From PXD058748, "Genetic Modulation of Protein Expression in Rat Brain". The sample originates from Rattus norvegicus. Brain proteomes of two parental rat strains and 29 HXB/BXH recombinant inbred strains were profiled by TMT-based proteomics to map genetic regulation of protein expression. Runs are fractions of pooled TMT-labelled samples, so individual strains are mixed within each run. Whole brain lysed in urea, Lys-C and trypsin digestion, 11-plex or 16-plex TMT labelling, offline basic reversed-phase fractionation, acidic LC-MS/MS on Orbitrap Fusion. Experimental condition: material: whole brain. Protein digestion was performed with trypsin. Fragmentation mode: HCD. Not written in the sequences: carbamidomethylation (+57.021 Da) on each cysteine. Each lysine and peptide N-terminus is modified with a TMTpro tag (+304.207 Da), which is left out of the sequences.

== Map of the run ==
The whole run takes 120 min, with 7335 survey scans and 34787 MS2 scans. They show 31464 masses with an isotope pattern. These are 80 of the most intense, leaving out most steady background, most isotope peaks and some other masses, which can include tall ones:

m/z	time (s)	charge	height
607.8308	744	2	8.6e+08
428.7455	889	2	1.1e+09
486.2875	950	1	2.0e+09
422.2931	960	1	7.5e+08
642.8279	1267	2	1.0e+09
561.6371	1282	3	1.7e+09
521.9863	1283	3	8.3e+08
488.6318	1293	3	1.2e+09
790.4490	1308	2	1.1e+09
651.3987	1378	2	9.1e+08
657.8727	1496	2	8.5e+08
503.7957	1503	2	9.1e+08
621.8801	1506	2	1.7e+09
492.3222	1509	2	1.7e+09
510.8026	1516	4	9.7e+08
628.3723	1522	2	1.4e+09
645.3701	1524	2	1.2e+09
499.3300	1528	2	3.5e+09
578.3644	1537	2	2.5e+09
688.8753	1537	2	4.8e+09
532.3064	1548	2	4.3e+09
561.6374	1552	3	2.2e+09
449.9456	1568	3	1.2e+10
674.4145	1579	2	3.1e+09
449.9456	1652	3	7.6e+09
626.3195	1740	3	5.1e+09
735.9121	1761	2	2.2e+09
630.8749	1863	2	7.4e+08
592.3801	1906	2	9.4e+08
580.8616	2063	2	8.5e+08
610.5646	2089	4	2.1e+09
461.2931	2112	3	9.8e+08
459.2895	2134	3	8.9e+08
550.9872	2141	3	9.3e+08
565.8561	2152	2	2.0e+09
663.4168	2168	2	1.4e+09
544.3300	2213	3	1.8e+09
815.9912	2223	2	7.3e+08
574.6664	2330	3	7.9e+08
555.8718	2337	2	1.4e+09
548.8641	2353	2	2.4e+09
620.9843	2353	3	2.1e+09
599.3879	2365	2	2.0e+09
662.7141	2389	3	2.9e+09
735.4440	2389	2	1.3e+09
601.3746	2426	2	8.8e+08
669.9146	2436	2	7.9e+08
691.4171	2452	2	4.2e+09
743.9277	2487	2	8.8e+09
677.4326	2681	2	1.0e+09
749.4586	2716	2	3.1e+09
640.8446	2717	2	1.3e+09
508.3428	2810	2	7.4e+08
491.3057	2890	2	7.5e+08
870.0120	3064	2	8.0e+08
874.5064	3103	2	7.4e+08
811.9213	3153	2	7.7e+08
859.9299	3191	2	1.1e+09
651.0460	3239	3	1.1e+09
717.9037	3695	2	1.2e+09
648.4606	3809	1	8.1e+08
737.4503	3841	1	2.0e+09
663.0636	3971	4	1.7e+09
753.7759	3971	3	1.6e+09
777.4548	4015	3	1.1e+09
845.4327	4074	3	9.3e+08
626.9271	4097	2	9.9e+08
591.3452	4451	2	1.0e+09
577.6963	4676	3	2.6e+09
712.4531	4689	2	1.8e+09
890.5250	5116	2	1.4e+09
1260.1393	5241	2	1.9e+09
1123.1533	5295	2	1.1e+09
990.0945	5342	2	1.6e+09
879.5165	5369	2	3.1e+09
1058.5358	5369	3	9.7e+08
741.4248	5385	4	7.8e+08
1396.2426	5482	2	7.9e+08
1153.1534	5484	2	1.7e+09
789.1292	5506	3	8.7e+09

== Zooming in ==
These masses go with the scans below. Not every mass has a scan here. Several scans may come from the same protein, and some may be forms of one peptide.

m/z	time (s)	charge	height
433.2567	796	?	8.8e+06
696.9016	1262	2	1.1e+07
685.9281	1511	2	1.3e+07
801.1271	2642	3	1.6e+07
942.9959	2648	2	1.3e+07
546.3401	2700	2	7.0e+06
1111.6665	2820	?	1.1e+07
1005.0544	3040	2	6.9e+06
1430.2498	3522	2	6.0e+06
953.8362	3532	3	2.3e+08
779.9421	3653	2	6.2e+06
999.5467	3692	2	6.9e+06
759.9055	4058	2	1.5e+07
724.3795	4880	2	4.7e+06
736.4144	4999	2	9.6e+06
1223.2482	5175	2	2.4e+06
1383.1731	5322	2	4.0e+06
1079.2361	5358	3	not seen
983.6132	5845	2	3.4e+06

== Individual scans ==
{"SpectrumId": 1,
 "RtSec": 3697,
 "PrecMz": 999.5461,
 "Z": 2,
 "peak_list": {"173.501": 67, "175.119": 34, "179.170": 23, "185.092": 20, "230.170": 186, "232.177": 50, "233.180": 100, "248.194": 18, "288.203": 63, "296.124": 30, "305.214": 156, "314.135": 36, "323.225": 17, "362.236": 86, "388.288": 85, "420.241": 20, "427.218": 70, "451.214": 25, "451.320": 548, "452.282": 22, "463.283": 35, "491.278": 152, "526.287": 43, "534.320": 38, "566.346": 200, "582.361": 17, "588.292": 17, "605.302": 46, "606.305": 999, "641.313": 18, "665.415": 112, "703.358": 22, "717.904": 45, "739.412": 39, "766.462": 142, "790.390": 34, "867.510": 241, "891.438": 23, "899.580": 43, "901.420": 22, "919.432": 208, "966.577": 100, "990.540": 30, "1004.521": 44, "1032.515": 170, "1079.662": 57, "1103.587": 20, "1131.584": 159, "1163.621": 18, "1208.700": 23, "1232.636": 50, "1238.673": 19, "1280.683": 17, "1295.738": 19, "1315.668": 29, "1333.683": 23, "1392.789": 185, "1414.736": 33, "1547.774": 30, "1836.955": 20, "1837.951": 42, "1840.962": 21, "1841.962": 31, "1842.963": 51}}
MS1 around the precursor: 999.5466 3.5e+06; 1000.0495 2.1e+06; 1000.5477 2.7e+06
Rank 1: GEDPSELVTTVDK, probability 0.99
Assignments:
y1 451.320
y2 566.346
y3 665.415
y4 766.462
y5 867.510
y6 966.577
y7 1079.662
y8 1208.700
y9 1295.738
y10 1392.789
b1 362.236
b2 491.278
b3 606.305
b4 703.358
b5 790.390
b6 919.432
b7 1032.515
b8 1131.584
b9 1232.636
b10 1333.683
b12 1547.774
b3-H2O 588.292
b6-H2O 901.420
b10-H2O 1315.668
b11-H2O 1414.736
a2 463.283
a6 891.438
a7 1004.521
a8 1103.587
precursor-H2O++ 990.540
internal-PS 185.092
internal-PSE-H2O 296.124
internal-PSE 314.135
internal-PSEL 427.218
internal-PSELV 526.287
cleaved tag 305.214

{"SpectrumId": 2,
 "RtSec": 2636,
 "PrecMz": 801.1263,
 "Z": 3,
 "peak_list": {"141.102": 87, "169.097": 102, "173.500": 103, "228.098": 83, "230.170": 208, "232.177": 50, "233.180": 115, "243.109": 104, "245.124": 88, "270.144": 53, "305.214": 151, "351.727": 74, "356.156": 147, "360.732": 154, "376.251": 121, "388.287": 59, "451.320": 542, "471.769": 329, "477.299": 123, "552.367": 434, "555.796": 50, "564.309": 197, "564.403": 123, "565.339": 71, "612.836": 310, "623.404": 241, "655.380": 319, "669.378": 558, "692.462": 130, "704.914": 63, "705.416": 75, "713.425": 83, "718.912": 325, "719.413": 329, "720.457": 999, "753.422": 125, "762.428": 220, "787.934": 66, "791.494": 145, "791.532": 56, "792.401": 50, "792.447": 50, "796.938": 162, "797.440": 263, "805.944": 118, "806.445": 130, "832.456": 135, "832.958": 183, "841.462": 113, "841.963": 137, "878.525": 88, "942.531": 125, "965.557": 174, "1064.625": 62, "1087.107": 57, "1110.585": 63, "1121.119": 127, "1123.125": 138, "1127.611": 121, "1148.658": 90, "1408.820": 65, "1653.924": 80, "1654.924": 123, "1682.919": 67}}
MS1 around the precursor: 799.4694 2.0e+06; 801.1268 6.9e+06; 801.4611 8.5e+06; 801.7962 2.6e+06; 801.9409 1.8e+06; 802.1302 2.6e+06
Rank 1: ATPRPDANPLVSSAPATK, probability 0.99
Assignments:
y1 451.320
y2 552.367
y3 623.404
y4 720.457
y4++ 360.732
y5 791.494
y6 878.525
y7 965.557
y8 1064.625
y13++ 787.934
b1 376.251
b2 477.299
b6 942.531
b6++ 471.769
b8 1127.611
b8++ 564.309
b9++ 612.836
b10++ 669.378
b11++ 718.912
b12++ 762.428
b13++ 805.944
b14++ 841.462
y4-H2O++ 351.727
y14-H2O 1653.924
b4-NH3 713.425
b8-NH3 1110.585
b8-NH3++ 555.796
b12-H2O++ 753.422
b13-H2O++ 796.938
b14-H2O++ 832.456
internal-AP-CO 141.102
internal-AP 169.097
internal-PAT 270.144
cleaved tag 305.214
b11++ M+1 719.413
b13-H2O++ M+1 797.440
b13++ M+1 806.445
b14-H2O++ M+1 832.958
b14++ M+1 841.963
y14-H2O M+1 1654.924

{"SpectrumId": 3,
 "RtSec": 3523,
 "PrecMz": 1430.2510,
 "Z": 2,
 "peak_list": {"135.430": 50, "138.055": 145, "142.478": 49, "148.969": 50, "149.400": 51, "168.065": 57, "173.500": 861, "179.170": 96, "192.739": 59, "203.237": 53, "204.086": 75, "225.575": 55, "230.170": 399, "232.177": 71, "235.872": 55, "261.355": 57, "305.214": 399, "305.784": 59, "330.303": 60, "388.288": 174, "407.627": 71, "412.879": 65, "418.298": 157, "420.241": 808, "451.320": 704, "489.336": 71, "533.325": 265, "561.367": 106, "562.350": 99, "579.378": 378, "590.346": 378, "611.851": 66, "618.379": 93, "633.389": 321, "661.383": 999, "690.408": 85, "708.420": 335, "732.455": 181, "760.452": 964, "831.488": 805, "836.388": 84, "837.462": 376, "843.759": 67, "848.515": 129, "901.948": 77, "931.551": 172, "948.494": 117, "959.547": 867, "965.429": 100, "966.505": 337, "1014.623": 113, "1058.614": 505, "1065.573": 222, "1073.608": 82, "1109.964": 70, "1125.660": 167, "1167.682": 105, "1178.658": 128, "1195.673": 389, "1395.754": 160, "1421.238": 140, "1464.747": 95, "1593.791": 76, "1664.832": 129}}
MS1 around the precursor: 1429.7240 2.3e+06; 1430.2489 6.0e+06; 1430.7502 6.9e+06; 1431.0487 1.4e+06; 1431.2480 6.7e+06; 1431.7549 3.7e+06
Rank 1: DLGAVAQVHAENGDIVEEEQK, probability 0.99
Assignments:
y1 451.320
y2 579.378
y3 708.420
y4 837.462
y5 966.505
y6 1065.573
y7 1178.658
y10 1464.747
y11 1593.791
y12 1664.832
b1 420.241
b2 533.325
b3 590.346
b4 661.383
b5 760.452
b6 831.488
b7 959.547
b8 1058.614
b9 1195.673
b11 1395.754
y2-H2O 561.367
y3-H2O 690.408
y5-H2O 948.494
a3 562.350
a4 633.389
a5 732.455
a7 931.551
a9 1167.682
precursor-H2O++ 1421.238
cleaved tag 305.214

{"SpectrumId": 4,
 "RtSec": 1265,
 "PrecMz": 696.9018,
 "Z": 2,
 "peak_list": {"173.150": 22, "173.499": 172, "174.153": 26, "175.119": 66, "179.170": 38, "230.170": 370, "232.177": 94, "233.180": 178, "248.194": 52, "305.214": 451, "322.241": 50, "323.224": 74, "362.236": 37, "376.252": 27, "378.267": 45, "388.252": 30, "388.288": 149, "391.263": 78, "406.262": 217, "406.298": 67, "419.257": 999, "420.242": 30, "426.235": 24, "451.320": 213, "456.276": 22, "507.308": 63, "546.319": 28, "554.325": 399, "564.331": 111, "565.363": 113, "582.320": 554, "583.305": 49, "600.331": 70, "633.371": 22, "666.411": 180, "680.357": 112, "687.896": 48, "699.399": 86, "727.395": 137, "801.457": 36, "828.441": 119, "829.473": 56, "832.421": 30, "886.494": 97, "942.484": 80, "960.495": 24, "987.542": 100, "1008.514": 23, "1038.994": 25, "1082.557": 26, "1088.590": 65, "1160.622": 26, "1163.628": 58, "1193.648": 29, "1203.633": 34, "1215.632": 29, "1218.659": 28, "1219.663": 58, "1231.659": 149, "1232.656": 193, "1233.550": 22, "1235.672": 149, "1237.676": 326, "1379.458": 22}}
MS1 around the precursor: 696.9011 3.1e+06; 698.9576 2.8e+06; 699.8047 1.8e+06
Rank 1: TTGYTNK, probability 0.99
Assignments:
y1 451.320
y2 565.363
y3 666.411
y4 829.473
y5 886.494
y6 987.542
b1 406.262
b2 507.308
b3 564.331
b4 727.395
b5 828.441
b6 942.484
b3-H2O 546.319
a1 378.267
a4 699.399
precursor-H2O++ 687.896
cleaved tag 305.214

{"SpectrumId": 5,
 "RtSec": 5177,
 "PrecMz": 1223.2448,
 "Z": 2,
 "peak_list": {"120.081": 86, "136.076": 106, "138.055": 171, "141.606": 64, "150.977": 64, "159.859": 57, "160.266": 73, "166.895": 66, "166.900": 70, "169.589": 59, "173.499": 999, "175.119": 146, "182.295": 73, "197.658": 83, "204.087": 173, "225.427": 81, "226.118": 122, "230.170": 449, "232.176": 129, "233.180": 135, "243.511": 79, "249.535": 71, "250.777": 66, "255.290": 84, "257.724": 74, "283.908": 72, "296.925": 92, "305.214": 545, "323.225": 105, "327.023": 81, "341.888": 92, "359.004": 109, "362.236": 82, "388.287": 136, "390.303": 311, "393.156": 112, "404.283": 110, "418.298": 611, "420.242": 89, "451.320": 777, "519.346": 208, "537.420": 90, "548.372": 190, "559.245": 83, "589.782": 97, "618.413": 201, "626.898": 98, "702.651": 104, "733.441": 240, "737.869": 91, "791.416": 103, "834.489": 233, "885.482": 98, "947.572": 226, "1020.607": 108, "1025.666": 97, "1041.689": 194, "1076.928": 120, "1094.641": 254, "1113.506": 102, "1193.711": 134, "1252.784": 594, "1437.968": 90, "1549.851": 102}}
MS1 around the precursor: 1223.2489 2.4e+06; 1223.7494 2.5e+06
Rank 1: LTVDTIFVPNTGKK, probability 0.99
Assignments:
y1 451.320
y4 1041.689
y6 1252.784
b1 418.298
b2 519.346
b3 618.413
b4 733.441
b5 834.489
b6 947.572
b7 1094.641
b8 1193.711
a1 390.303
immonium F 120.081
cleaved tag 305.214

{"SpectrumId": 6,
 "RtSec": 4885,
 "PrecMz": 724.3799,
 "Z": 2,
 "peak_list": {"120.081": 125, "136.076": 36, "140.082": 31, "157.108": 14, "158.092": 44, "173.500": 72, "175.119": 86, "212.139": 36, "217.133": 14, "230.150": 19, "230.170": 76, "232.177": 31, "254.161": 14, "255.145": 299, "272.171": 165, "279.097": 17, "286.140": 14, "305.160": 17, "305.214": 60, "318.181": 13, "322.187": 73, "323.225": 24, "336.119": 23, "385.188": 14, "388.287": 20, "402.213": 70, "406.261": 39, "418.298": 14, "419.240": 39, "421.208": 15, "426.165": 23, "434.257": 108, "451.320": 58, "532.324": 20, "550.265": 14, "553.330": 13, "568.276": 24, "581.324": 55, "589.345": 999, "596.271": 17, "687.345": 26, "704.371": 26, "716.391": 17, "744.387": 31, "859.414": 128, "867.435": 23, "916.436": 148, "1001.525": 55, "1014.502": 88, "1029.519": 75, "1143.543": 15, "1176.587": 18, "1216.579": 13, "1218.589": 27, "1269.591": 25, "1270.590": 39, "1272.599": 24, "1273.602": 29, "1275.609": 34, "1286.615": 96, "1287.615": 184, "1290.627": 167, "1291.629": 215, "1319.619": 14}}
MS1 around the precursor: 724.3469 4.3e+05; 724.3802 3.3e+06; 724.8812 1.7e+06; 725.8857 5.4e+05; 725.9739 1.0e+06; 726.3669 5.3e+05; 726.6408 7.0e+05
Rank 1: EFYDGLFPR, probability 0.99
Assignments:
y1 175.119
y2 272.171
y3 419.240
y4 532.324
y5 589.345
y6 704.371
y7 867.435
y8 1014.502
b1 434.257
b2 581.324
b3 744.387
b4 859.414
b5 916.436
b6 1029.519
b7 1176.587
y1-H2O 157.108
y1-NH3 158.092
y2-H2O 254.161
y2-NH3 255.145
y3-NH3 402.213
y6-NH3 687.345
a1 406.261
a2 553.330
a3 716.391
a6 1001.525
internal-YD 279.097
internal-DGL 286.140
internal-GLF 318.181
internal-YDG 336.119
internal-FYD 426.165
immonium F 120.081
immonium Y 136.076
cleaved tag 305.214

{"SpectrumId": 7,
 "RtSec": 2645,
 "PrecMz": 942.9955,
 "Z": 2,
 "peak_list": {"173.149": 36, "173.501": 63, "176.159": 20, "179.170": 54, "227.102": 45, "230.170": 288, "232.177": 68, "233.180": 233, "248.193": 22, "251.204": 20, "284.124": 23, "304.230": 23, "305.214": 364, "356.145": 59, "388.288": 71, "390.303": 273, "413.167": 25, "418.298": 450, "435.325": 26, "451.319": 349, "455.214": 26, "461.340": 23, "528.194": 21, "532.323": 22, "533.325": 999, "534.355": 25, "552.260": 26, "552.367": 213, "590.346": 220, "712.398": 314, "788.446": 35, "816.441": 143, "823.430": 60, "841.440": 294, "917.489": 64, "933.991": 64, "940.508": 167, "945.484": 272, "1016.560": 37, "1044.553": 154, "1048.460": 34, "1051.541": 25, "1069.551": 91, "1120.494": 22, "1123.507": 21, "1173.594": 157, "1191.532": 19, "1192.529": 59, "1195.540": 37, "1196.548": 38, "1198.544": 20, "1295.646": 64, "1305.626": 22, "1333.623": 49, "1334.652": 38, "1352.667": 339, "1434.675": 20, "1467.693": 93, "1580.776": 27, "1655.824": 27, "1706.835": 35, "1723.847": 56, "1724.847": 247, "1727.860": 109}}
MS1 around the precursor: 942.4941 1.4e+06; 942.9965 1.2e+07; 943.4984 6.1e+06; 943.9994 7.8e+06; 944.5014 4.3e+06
Rank 1: LDGPEEVECTK, probability 0.99
Assignments:
y1 451.319
y2 552.367
y3 712.398
y4 841.440
y5 940.508
y6 1069.551
y8 1295.646
y9 1352.667
y10 1467.693
b1 418.298
b2 533.325
b3 590.346
b5 816.441
b6 945.484
b7 1044.553
b8 1173.594
b9 1333.623
b10 1434.675
y2-H2O 534.355
y4-H2O 823.430
y6-H2O 1051.541
y9-H2O 1334.652
a1 390.303
a5 788.446
a6 917.489
a7 1016.560
a9 1305.626
precursor-H2O++ 933.991
internal-PE 227.102
internal-GPE 284.124
internal-PEE 356.145
internal-GPEE 413.167
internal-PEEV 455.214
cleaved tag 305.214

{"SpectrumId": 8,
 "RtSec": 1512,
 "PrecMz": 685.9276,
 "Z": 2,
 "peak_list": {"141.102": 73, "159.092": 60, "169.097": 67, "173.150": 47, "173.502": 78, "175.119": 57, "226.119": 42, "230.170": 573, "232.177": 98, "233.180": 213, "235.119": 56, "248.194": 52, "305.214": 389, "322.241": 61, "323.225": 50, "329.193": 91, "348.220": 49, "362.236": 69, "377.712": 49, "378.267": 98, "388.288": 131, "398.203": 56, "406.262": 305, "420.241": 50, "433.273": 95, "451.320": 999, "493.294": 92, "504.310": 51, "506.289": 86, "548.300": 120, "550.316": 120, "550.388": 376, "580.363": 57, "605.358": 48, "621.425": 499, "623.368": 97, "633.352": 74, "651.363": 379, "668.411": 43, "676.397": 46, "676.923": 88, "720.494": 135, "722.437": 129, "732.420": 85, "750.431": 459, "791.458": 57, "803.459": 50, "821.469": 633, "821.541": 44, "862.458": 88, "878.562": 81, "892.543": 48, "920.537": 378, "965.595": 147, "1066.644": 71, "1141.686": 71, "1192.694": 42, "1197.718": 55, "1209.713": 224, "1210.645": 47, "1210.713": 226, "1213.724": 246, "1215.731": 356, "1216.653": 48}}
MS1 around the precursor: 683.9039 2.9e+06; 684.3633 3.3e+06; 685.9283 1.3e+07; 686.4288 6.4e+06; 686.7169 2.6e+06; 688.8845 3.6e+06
Rank 1: TSGTVAVK, probability 0.99
Assignments:
y1 451.320
y2 550.388
y3 621.425
y4 720.494
y5 821.541
y6 878.562
y7 965.595
b1 406.262
b2 493.294
b3 550.316
b4 651.363
b5 750.431
b6 821.469
b7 920.537
b4-H2O 633.352
b5-H2O 732.420
b6-H2O 803.459
a1 378.267
a4 623.368
a5 722.437
a7 892.543
precursor-H2O++ 676.923
cleaved tag 305.214

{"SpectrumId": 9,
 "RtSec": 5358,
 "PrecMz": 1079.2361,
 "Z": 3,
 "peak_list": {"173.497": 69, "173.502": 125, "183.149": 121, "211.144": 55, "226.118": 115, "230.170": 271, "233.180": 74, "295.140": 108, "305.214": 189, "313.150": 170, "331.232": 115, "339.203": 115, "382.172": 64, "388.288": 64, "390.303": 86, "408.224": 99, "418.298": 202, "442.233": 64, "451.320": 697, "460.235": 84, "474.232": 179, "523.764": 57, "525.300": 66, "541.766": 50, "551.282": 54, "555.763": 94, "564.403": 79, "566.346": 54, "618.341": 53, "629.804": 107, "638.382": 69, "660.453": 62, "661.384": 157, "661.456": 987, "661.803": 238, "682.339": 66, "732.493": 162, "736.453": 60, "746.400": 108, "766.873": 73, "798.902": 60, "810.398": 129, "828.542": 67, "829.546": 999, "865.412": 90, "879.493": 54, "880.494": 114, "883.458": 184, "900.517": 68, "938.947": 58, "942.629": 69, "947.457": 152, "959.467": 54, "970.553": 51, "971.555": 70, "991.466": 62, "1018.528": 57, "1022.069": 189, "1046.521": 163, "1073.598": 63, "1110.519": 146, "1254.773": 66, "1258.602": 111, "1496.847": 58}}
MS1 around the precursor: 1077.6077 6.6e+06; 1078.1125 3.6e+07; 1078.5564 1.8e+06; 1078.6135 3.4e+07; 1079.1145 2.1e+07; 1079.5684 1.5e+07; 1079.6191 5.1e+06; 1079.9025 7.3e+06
Rank 1: M[Oxidation]TEQHYPDPIQSFSPQSIPAPLK, probability 0.99
Assignments:
y1 451.320
y2 564.403
y3 661.456
y3++ 331.232
y4 732.493
y5 829.546
y6 942.629
y9 1254.773
b3 682.339
b4 810.398
b5 947.457
b5++ 474.232
b6 1110.519
b6++ 555.763
b8++ 661.803
b10++ 766.873
b14++ 991.466
y14-NH3++ 900.517
b3-CH4SO 618.341
b4-CH4SO 746.400
b5-CH4SO 883.458
b6-CH4SO 1046.521
b8-CH4SO 1258.602
b12-H2O++ 865.412
b13-H2O++ 938.947
a2 525.300
internal-PI-CO 183.149
internal-PI 211.144
internal-PQ 226.118
internal-SPQ-H2O 295.140
internal-SPQ 313.150
internal-PIQ 339.203
internal-PDPIQ 551.282
cleaved tag 305.214

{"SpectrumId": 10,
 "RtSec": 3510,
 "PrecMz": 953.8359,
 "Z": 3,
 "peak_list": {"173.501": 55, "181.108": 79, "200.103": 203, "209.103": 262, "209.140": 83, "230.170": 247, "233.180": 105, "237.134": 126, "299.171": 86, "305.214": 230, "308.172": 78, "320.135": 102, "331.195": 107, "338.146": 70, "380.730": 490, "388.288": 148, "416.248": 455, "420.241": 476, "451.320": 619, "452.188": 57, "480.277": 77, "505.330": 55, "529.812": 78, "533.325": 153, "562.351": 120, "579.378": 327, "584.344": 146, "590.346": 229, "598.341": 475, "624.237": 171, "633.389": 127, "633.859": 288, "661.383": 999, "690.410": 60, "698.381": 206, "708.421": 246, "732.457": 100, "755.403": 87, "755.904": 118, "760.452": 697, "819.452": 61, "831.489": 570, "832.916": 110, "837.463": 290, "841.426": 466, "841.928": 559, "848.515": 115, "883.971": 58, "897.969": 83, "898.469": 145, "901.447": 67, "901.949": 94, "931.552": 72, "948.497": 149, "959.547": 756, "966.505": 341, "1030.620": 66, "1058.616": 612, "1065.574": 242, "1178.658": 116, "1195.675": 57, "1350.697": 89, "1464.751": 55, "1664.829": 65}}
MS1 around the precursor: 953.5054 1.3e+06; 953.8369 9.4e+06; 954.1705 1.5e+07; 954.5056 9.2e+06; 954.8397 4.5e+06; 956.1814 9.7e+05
Same neutral mass as scan 3, at another charge and at about the same time. Recurring here: that scan's y2, y3, y4, y5, y6, y7, y10 and y12.
Rank 1: DLGAVAQVHAENGDIVEEEQK, probability 0.99
Assignments:
y1 451.320
y2 579.378
y3 708.421
y4 837.463
y5 966.505
y6 1065.574
y7 1178.658
y9 1350.697
y10 1464.751
y12 1664.829
y12++ 832.916
y13++ 901.447
b1 420.241
b2 533.325
b3 590.346
b4 661.383
b5 760.452
b6 831.489
b7 959.547
b8 1058.616
b9 1195.675
b9++ 598.341
b10++ 633.859
b11++ 698.381
b12++ 755.403
b14++ 841.426
b15++ 897.969
y3-H2O 690.410
y4-H2O 819.452
y5-H2O 948.497
a2 505.330
a3 562.351
a4 633.389
a5 732.457
a7 931.552
a8 1030.620
internal-HA-CO 181.108
internal-AQ 200.103
internal-HA 209.103
internal-VH-CO 209.140
internal-VH 237.134
internal-VAQ 299.171
internal-VHA 308.172
internal-HAE-H2O 320.135
internal-HAE 338.146
internal-HAEN 452.188
cleaved tag 305.214
b12++ M+1 755.904
b14++ M+1 841.928
b15++ M+1 898.469
y13++ M+1 901.949

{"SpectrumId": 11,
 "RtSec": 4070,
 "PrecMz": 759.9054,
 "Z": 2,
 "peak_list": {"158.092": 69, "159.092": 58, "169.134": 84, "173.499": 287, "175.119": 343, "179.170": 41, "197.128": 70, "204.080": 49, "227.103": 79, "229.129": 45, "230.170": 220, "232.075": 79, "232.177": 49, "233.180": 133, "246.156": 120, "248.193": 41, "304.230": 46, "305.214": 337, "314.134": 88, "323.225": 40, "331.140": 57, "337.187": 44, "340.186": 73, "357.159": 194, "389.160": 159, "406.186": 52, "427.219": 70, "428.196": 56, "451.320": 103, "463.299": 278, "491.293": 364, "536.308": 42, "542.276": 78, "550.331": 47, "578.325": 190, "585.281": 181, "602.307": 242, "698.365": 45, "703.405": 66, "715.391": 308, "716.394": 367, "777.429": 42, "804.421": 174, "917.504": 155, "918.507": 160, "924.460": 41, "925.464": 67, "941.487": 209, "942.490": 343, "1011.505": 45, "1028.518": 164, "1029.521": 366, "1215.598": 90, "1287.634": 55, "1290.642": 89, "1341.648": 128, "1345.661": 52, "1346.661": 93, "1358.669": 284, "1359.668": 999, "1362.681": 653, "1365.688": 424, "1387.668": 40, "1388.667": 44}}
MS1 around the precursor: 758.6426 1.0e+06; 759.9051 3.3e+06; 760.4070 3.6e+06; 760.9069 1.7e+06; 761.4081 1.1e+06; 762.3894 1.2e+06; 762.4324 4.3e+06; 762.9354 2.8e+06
Rank 1: WSPELPVCAR, probability 0.99
Assignments:
y1 175.119
y2 246.156
y3 406.186
y5 602.307
y6 715.391
y8 941.487
y9 1028.518
b1 491.293
b2 578.325
b4 804.421
b5 917.504
y1-NH3 158.092
y2-NH3 229.129
y3-NH3 389.160
y5-NH3 585.281
y6-NH3 698.365
y8-NH3 924.460
a1 463.299
a2 550.331
internal-SPE 314.134
internal-PEL 340.186
internal-PVC 357.159
internal-SPEL 427.219
internal-PVCA 428.196
internal-PELPV 536.308
immonium W 159.092
cleaved tag 305.214
b5 M+1 918.507

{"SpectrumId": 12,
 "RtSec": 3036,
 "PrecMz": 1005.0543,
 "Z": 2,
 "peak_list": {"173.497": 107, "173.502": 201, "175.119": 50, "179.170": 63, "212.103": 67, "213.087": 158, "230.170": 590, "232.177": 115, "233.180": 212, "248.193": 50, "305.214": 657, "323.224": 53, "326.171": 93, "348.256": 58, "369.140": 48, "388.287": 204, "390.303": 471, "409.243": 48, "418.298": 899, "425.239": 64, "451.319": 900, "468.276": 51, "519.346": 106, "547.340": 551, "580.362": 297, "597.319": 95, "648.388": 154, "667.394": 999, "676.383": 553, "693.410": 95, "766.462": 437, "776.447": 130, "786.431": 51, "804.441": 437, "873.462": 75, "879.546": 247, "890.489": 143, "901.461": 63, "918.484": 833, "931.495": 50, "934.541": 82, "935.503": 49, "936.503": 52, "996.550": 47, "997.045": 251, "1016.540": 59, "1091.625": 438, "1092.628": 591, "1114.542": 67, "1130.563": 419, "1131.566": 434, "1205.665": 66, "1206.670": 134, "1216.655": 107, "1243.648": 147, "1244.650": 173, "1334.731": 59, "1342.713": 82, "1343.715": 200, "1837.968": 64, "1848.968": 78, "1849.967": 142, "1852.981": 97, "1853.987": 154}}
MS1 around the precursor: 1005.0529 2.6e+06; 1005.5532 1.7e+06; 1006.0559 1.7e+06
Rank 1: LEEQNPDIVSEK, probability 0.99
Assignments:
y1 451.319
y2 580.362
y3 667.394
y4 766.462
y5 879.546
y7 1091.625
y8 1205.665
b1 418.298
b2 547.340
b3 676.383
b4 804.441
b5 918.484
b7 1130.563
b8 1243.648
b9 1342.713
b4-H2O 786.431
b5-NH3 901.461
a1 390.303
a2 519.346
a3 648.388
a4 776.447
a5 890.489
precursor-NH3++ 996.550
internal-NP 212.103
internal-PD 213.087
internal-PDI 326.171
internal-PDIV 425.239
cleaved tag 305.214
y7 M+1 1092.628
b7 M+1 1131.566
b8 M+1 1244.650

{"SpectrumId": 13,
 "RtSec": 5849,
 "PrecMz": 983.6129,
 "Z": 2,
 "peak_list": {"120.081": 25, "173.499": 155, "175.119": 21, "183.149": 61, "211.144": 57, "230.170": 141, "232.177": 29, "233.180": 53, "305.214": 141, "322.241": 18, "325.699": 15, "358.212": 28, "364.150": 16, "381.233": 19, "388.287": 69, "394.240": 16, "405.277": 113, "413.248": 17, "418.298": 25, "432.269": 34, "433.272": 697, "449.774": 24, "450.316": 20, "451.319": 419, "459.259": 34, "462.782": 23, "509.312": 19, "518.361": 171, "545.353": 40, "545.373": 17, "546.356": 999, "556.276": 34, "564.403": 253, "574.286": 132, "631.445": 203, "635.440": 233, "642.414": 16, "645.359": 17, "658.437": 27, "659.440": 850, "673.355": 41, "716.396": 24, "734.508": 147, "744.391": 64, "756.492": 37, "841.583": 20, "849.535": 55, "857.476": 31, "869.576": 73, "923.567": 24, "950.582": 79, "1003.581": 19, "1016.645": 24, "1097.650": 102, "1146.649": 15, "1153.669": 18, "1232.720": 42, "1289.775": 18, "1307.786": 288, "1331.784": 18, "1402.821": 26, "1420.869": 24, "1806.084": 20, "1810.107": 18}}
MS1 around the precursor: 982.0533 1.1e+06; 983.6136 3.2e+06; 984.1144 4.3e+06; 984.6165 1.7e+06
Rank 1: QLIPIFTDVALK, probability 0.99
Assignments:
y1 451.319
y2 564.403
y3 635.440
y4 734.508
y5 849.535
y6 950.582
y7 1097.650
y9 1307.786
y10 1420.869
b1 433.272
b2 546.356
b3 659.440
b4 756.492
b5 869.576
b6 1016.645
b8 1232.720
b9 1331.784
b10 1402.821
y9-H2O 1289.775
b3-NH3 642.414
a1 405.277
a2 518.361
a3 631.445
a5 841.583
internal-IP-CO 183.149
internal-IP 211.144
internal-PIF 358.212
internal-FTD 364.150
internal-PIFT 459.259
internal-PIFTD 574.286
internal-PIFTDV 673.355
immonium F 120.081
cleaved tag 305.214

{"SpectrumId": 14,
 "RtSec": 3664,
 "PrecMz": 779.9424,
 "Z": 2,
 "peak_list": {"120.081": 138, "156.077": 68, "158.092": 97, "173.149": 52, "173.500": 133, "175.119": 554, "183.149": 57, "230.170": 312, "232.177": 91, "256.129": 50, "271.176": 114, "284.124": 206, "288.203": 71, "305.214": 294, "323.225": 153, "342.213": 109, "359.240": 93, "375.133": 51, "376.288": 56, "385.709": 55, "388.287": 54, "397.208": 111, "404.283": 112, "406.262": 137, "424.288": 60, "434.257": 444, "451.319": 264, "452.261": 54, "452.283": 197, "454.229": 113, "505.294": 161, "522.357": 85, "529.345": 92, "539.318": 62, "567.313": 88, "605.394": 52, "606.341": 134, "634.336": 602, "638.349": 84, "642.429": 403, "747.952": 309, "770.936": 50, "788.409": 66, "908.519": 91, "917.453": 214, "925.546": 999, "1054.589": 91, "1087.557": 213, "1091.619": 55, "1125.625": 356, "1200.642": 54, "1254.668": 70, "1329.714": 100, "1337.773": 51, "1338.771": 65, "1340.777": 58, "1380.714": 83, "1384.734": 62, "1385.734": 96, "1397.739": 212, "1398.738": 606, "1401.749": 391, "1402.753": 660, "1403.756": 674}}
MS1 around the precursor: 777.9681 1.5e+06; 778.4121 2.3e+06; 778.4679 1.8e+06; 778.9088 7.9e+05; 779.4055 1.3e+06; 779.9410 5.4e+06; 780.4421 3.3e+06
Rank 1: EAEPGELGIALR, probability 0.99
Assignments:
y1 175.119
y2 288.203
y3 359.240
y5 529.345
y6 642.429
y9 925.546
y10 1054.589
y11 1125.625
b1 434.257
b2 505.294
b3 634.336
b5 788.409
b6 917.453
b8 1087.557
b9 1200.642
y1-NH3 158.092
y2-NH3 271.176
y3-NH3 342.213
y9-NH3 908.519
a1 406.262
a3 606.341
precursor-H2O++ 770.936
internal-EPG 284.124
internal-PGEL 397.208
internal-PGELG 454.229
internal-PGELGI 567.313
cleaved tag 305.214

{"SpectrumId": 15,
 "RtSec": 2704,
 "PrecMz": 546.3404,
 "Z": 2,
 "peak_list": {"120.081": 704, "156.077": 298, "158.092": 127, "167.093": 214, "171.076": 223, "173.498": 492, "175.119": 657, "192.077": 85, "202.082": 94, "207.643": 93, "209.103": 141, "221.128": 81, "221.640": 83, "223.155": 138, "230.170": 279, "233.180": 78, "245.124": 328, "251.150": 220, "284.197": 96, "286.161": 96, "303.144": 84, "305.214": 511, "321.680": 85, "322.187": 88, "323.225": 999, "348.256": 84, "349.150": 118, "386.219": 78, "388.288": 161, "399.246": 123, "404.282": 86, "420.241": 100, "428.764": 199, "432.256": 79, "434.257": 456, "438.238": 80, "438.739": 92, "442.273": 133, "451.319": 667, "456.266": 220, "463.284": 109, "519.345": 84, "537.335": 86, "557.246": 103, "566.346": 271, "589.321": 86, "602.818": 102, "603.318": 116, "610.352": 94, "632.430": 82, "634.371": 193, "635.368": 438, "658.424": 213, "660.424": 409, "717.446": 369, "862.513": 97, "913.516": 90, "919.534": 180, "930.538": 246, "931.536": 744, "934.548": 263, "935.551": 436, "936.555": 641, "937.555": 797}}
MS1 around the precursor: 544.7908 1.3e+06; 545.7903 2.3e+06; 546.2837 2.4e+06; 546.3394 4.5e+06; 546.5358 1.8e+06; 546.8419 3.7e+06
Rank 1: EILGISR, probability 0.75
Assignments:
y1 175.119
y4 432.256
y6 658.424
b1 434.257
b3 660.424
b4 717.446
y1-NH3 158.092
y2-NH3 245.124
a2 519.345
a3 632.430
precursor-H2O++ 537.335
cleaved tag 305.214

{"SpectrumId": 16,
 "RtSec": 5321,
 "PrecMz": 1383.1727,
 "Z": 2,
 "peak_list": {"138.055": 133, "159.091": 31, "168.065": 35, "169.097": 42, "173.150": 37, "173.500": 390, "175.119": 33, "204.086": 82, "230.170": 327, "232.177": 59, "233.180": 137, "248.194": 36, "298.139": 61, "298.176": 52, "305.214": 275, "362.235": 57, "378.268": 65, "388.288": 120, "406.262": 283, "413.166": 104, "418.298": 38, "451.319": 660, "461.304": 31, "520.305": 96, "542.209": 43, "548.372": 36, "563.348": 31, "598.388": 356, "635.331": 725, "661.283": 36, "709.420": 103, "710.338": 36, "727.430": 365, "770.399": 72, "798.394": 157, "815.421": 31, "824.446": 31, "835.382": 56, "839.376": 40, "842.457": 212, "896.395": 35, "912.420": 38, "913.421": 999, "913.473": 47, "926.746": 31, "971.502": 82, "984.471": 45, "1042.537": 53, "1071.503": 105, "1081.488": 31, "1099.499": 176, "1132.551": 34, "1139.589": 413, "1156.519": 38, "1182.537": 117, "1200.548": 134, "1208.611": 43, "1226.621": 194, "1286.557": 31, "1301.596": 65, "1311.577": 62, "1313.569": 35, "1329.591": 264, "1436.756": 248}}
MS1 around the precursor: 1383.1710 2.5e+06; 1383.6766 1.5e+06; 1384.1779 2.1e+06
Rank 1: TNDYDWTEPLSPAEDEFK, probability 0.99
Assignments:
y1 451.319
y2 598.388
y3 727.430
y4 842.457
y5 971.502
y6 1042.537
y7 1139.589
y8 1226.621
y10 1436.756
b1 406.262
b2 520.305
b3 635.331
b4 798.394
b5 913.421
b6 1099.499
b7 1200.548
b8 1329.591
y3-H2O 709.420
y4-H2O 824.446
y8-H2O 1208.611
b5-NH3 896.395
b6-H2O 1081.488
b7-H2O 1182.537
b8-H2O 1311.577
a1 378.268
a4 770.399
a6 1071.503
a8 1301.596
internal-PA 169.097
internal-PAE 298.139
internal-PLS 298.176
internal-PAED 413.166
internal-PAEDE 542.209
immonium W 159.091
cleaved tag 305.214

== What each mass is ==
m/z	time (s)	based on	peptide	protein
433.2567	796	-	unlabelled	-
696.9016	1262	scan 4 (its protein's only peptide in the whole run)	TTGYTNK	Ythdc2 (rests on one peptide)
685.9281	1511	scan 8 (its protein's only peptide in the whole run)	TSGTVAVK	Sh3pxd2a (rests on one peptide)
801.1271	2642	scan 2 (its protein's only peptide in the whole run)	ATPRPDANPLVSSAPATK	Treacher Collins Franceschetti syndrome 1, homolog (Predicted), isoform CRA_a (A6IXE0) (rests on one peptide)
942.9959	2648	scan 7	LDGPEEVECTK	Apoh
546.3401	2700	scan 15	EILGISR (uncertain)	Complement C2 (Q7TP05), if the peptide is right
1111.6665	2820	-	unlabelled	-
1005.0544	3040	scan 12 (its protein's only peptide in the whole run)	LEEQNPDIVSEK	Jak1 (rests on one peptide)
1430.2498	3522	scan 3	DLGAVAQVHAENGDIVEEEQK	Dpysl4
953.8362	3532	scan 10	DLGAVAQVHAENGDIVEEEQK	Dpysl4
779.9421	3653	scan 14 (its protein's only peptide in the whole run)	EAEPGELGIALR	Efnb3 (rests on one peptide)
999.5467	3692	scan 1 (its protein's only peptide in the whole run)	GEDPSELVTTVDK	Lemd2 (rests on one peptide)
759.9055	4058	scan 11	WSPELPVCAR	Apoh
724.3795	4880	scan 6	EFYDGLFPR	Bcr
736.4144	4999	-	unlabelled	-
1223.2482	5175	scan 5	LTVDTIFVPNTGKK	Vdac3
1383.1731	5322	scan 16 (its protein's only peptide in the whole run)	TNDYDWTEPLSPAEDEFK	Dpp9 (rests on one peptide)
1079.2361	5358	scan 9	M[Oxidation]TEQHYPDPIQSFSPQSIPAPLK	Pfas
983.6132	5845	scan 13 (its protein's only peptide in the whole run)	QLIPIFTDVALK	Gtf3c4 (rests on one peptide)

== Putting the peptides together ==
- Scans 7 and 11: 2 peptides of Beta-2-glycoprotein 1 (Apoh, P26644). These scans cover residues 82-91 and 192-202 of its 297 residues.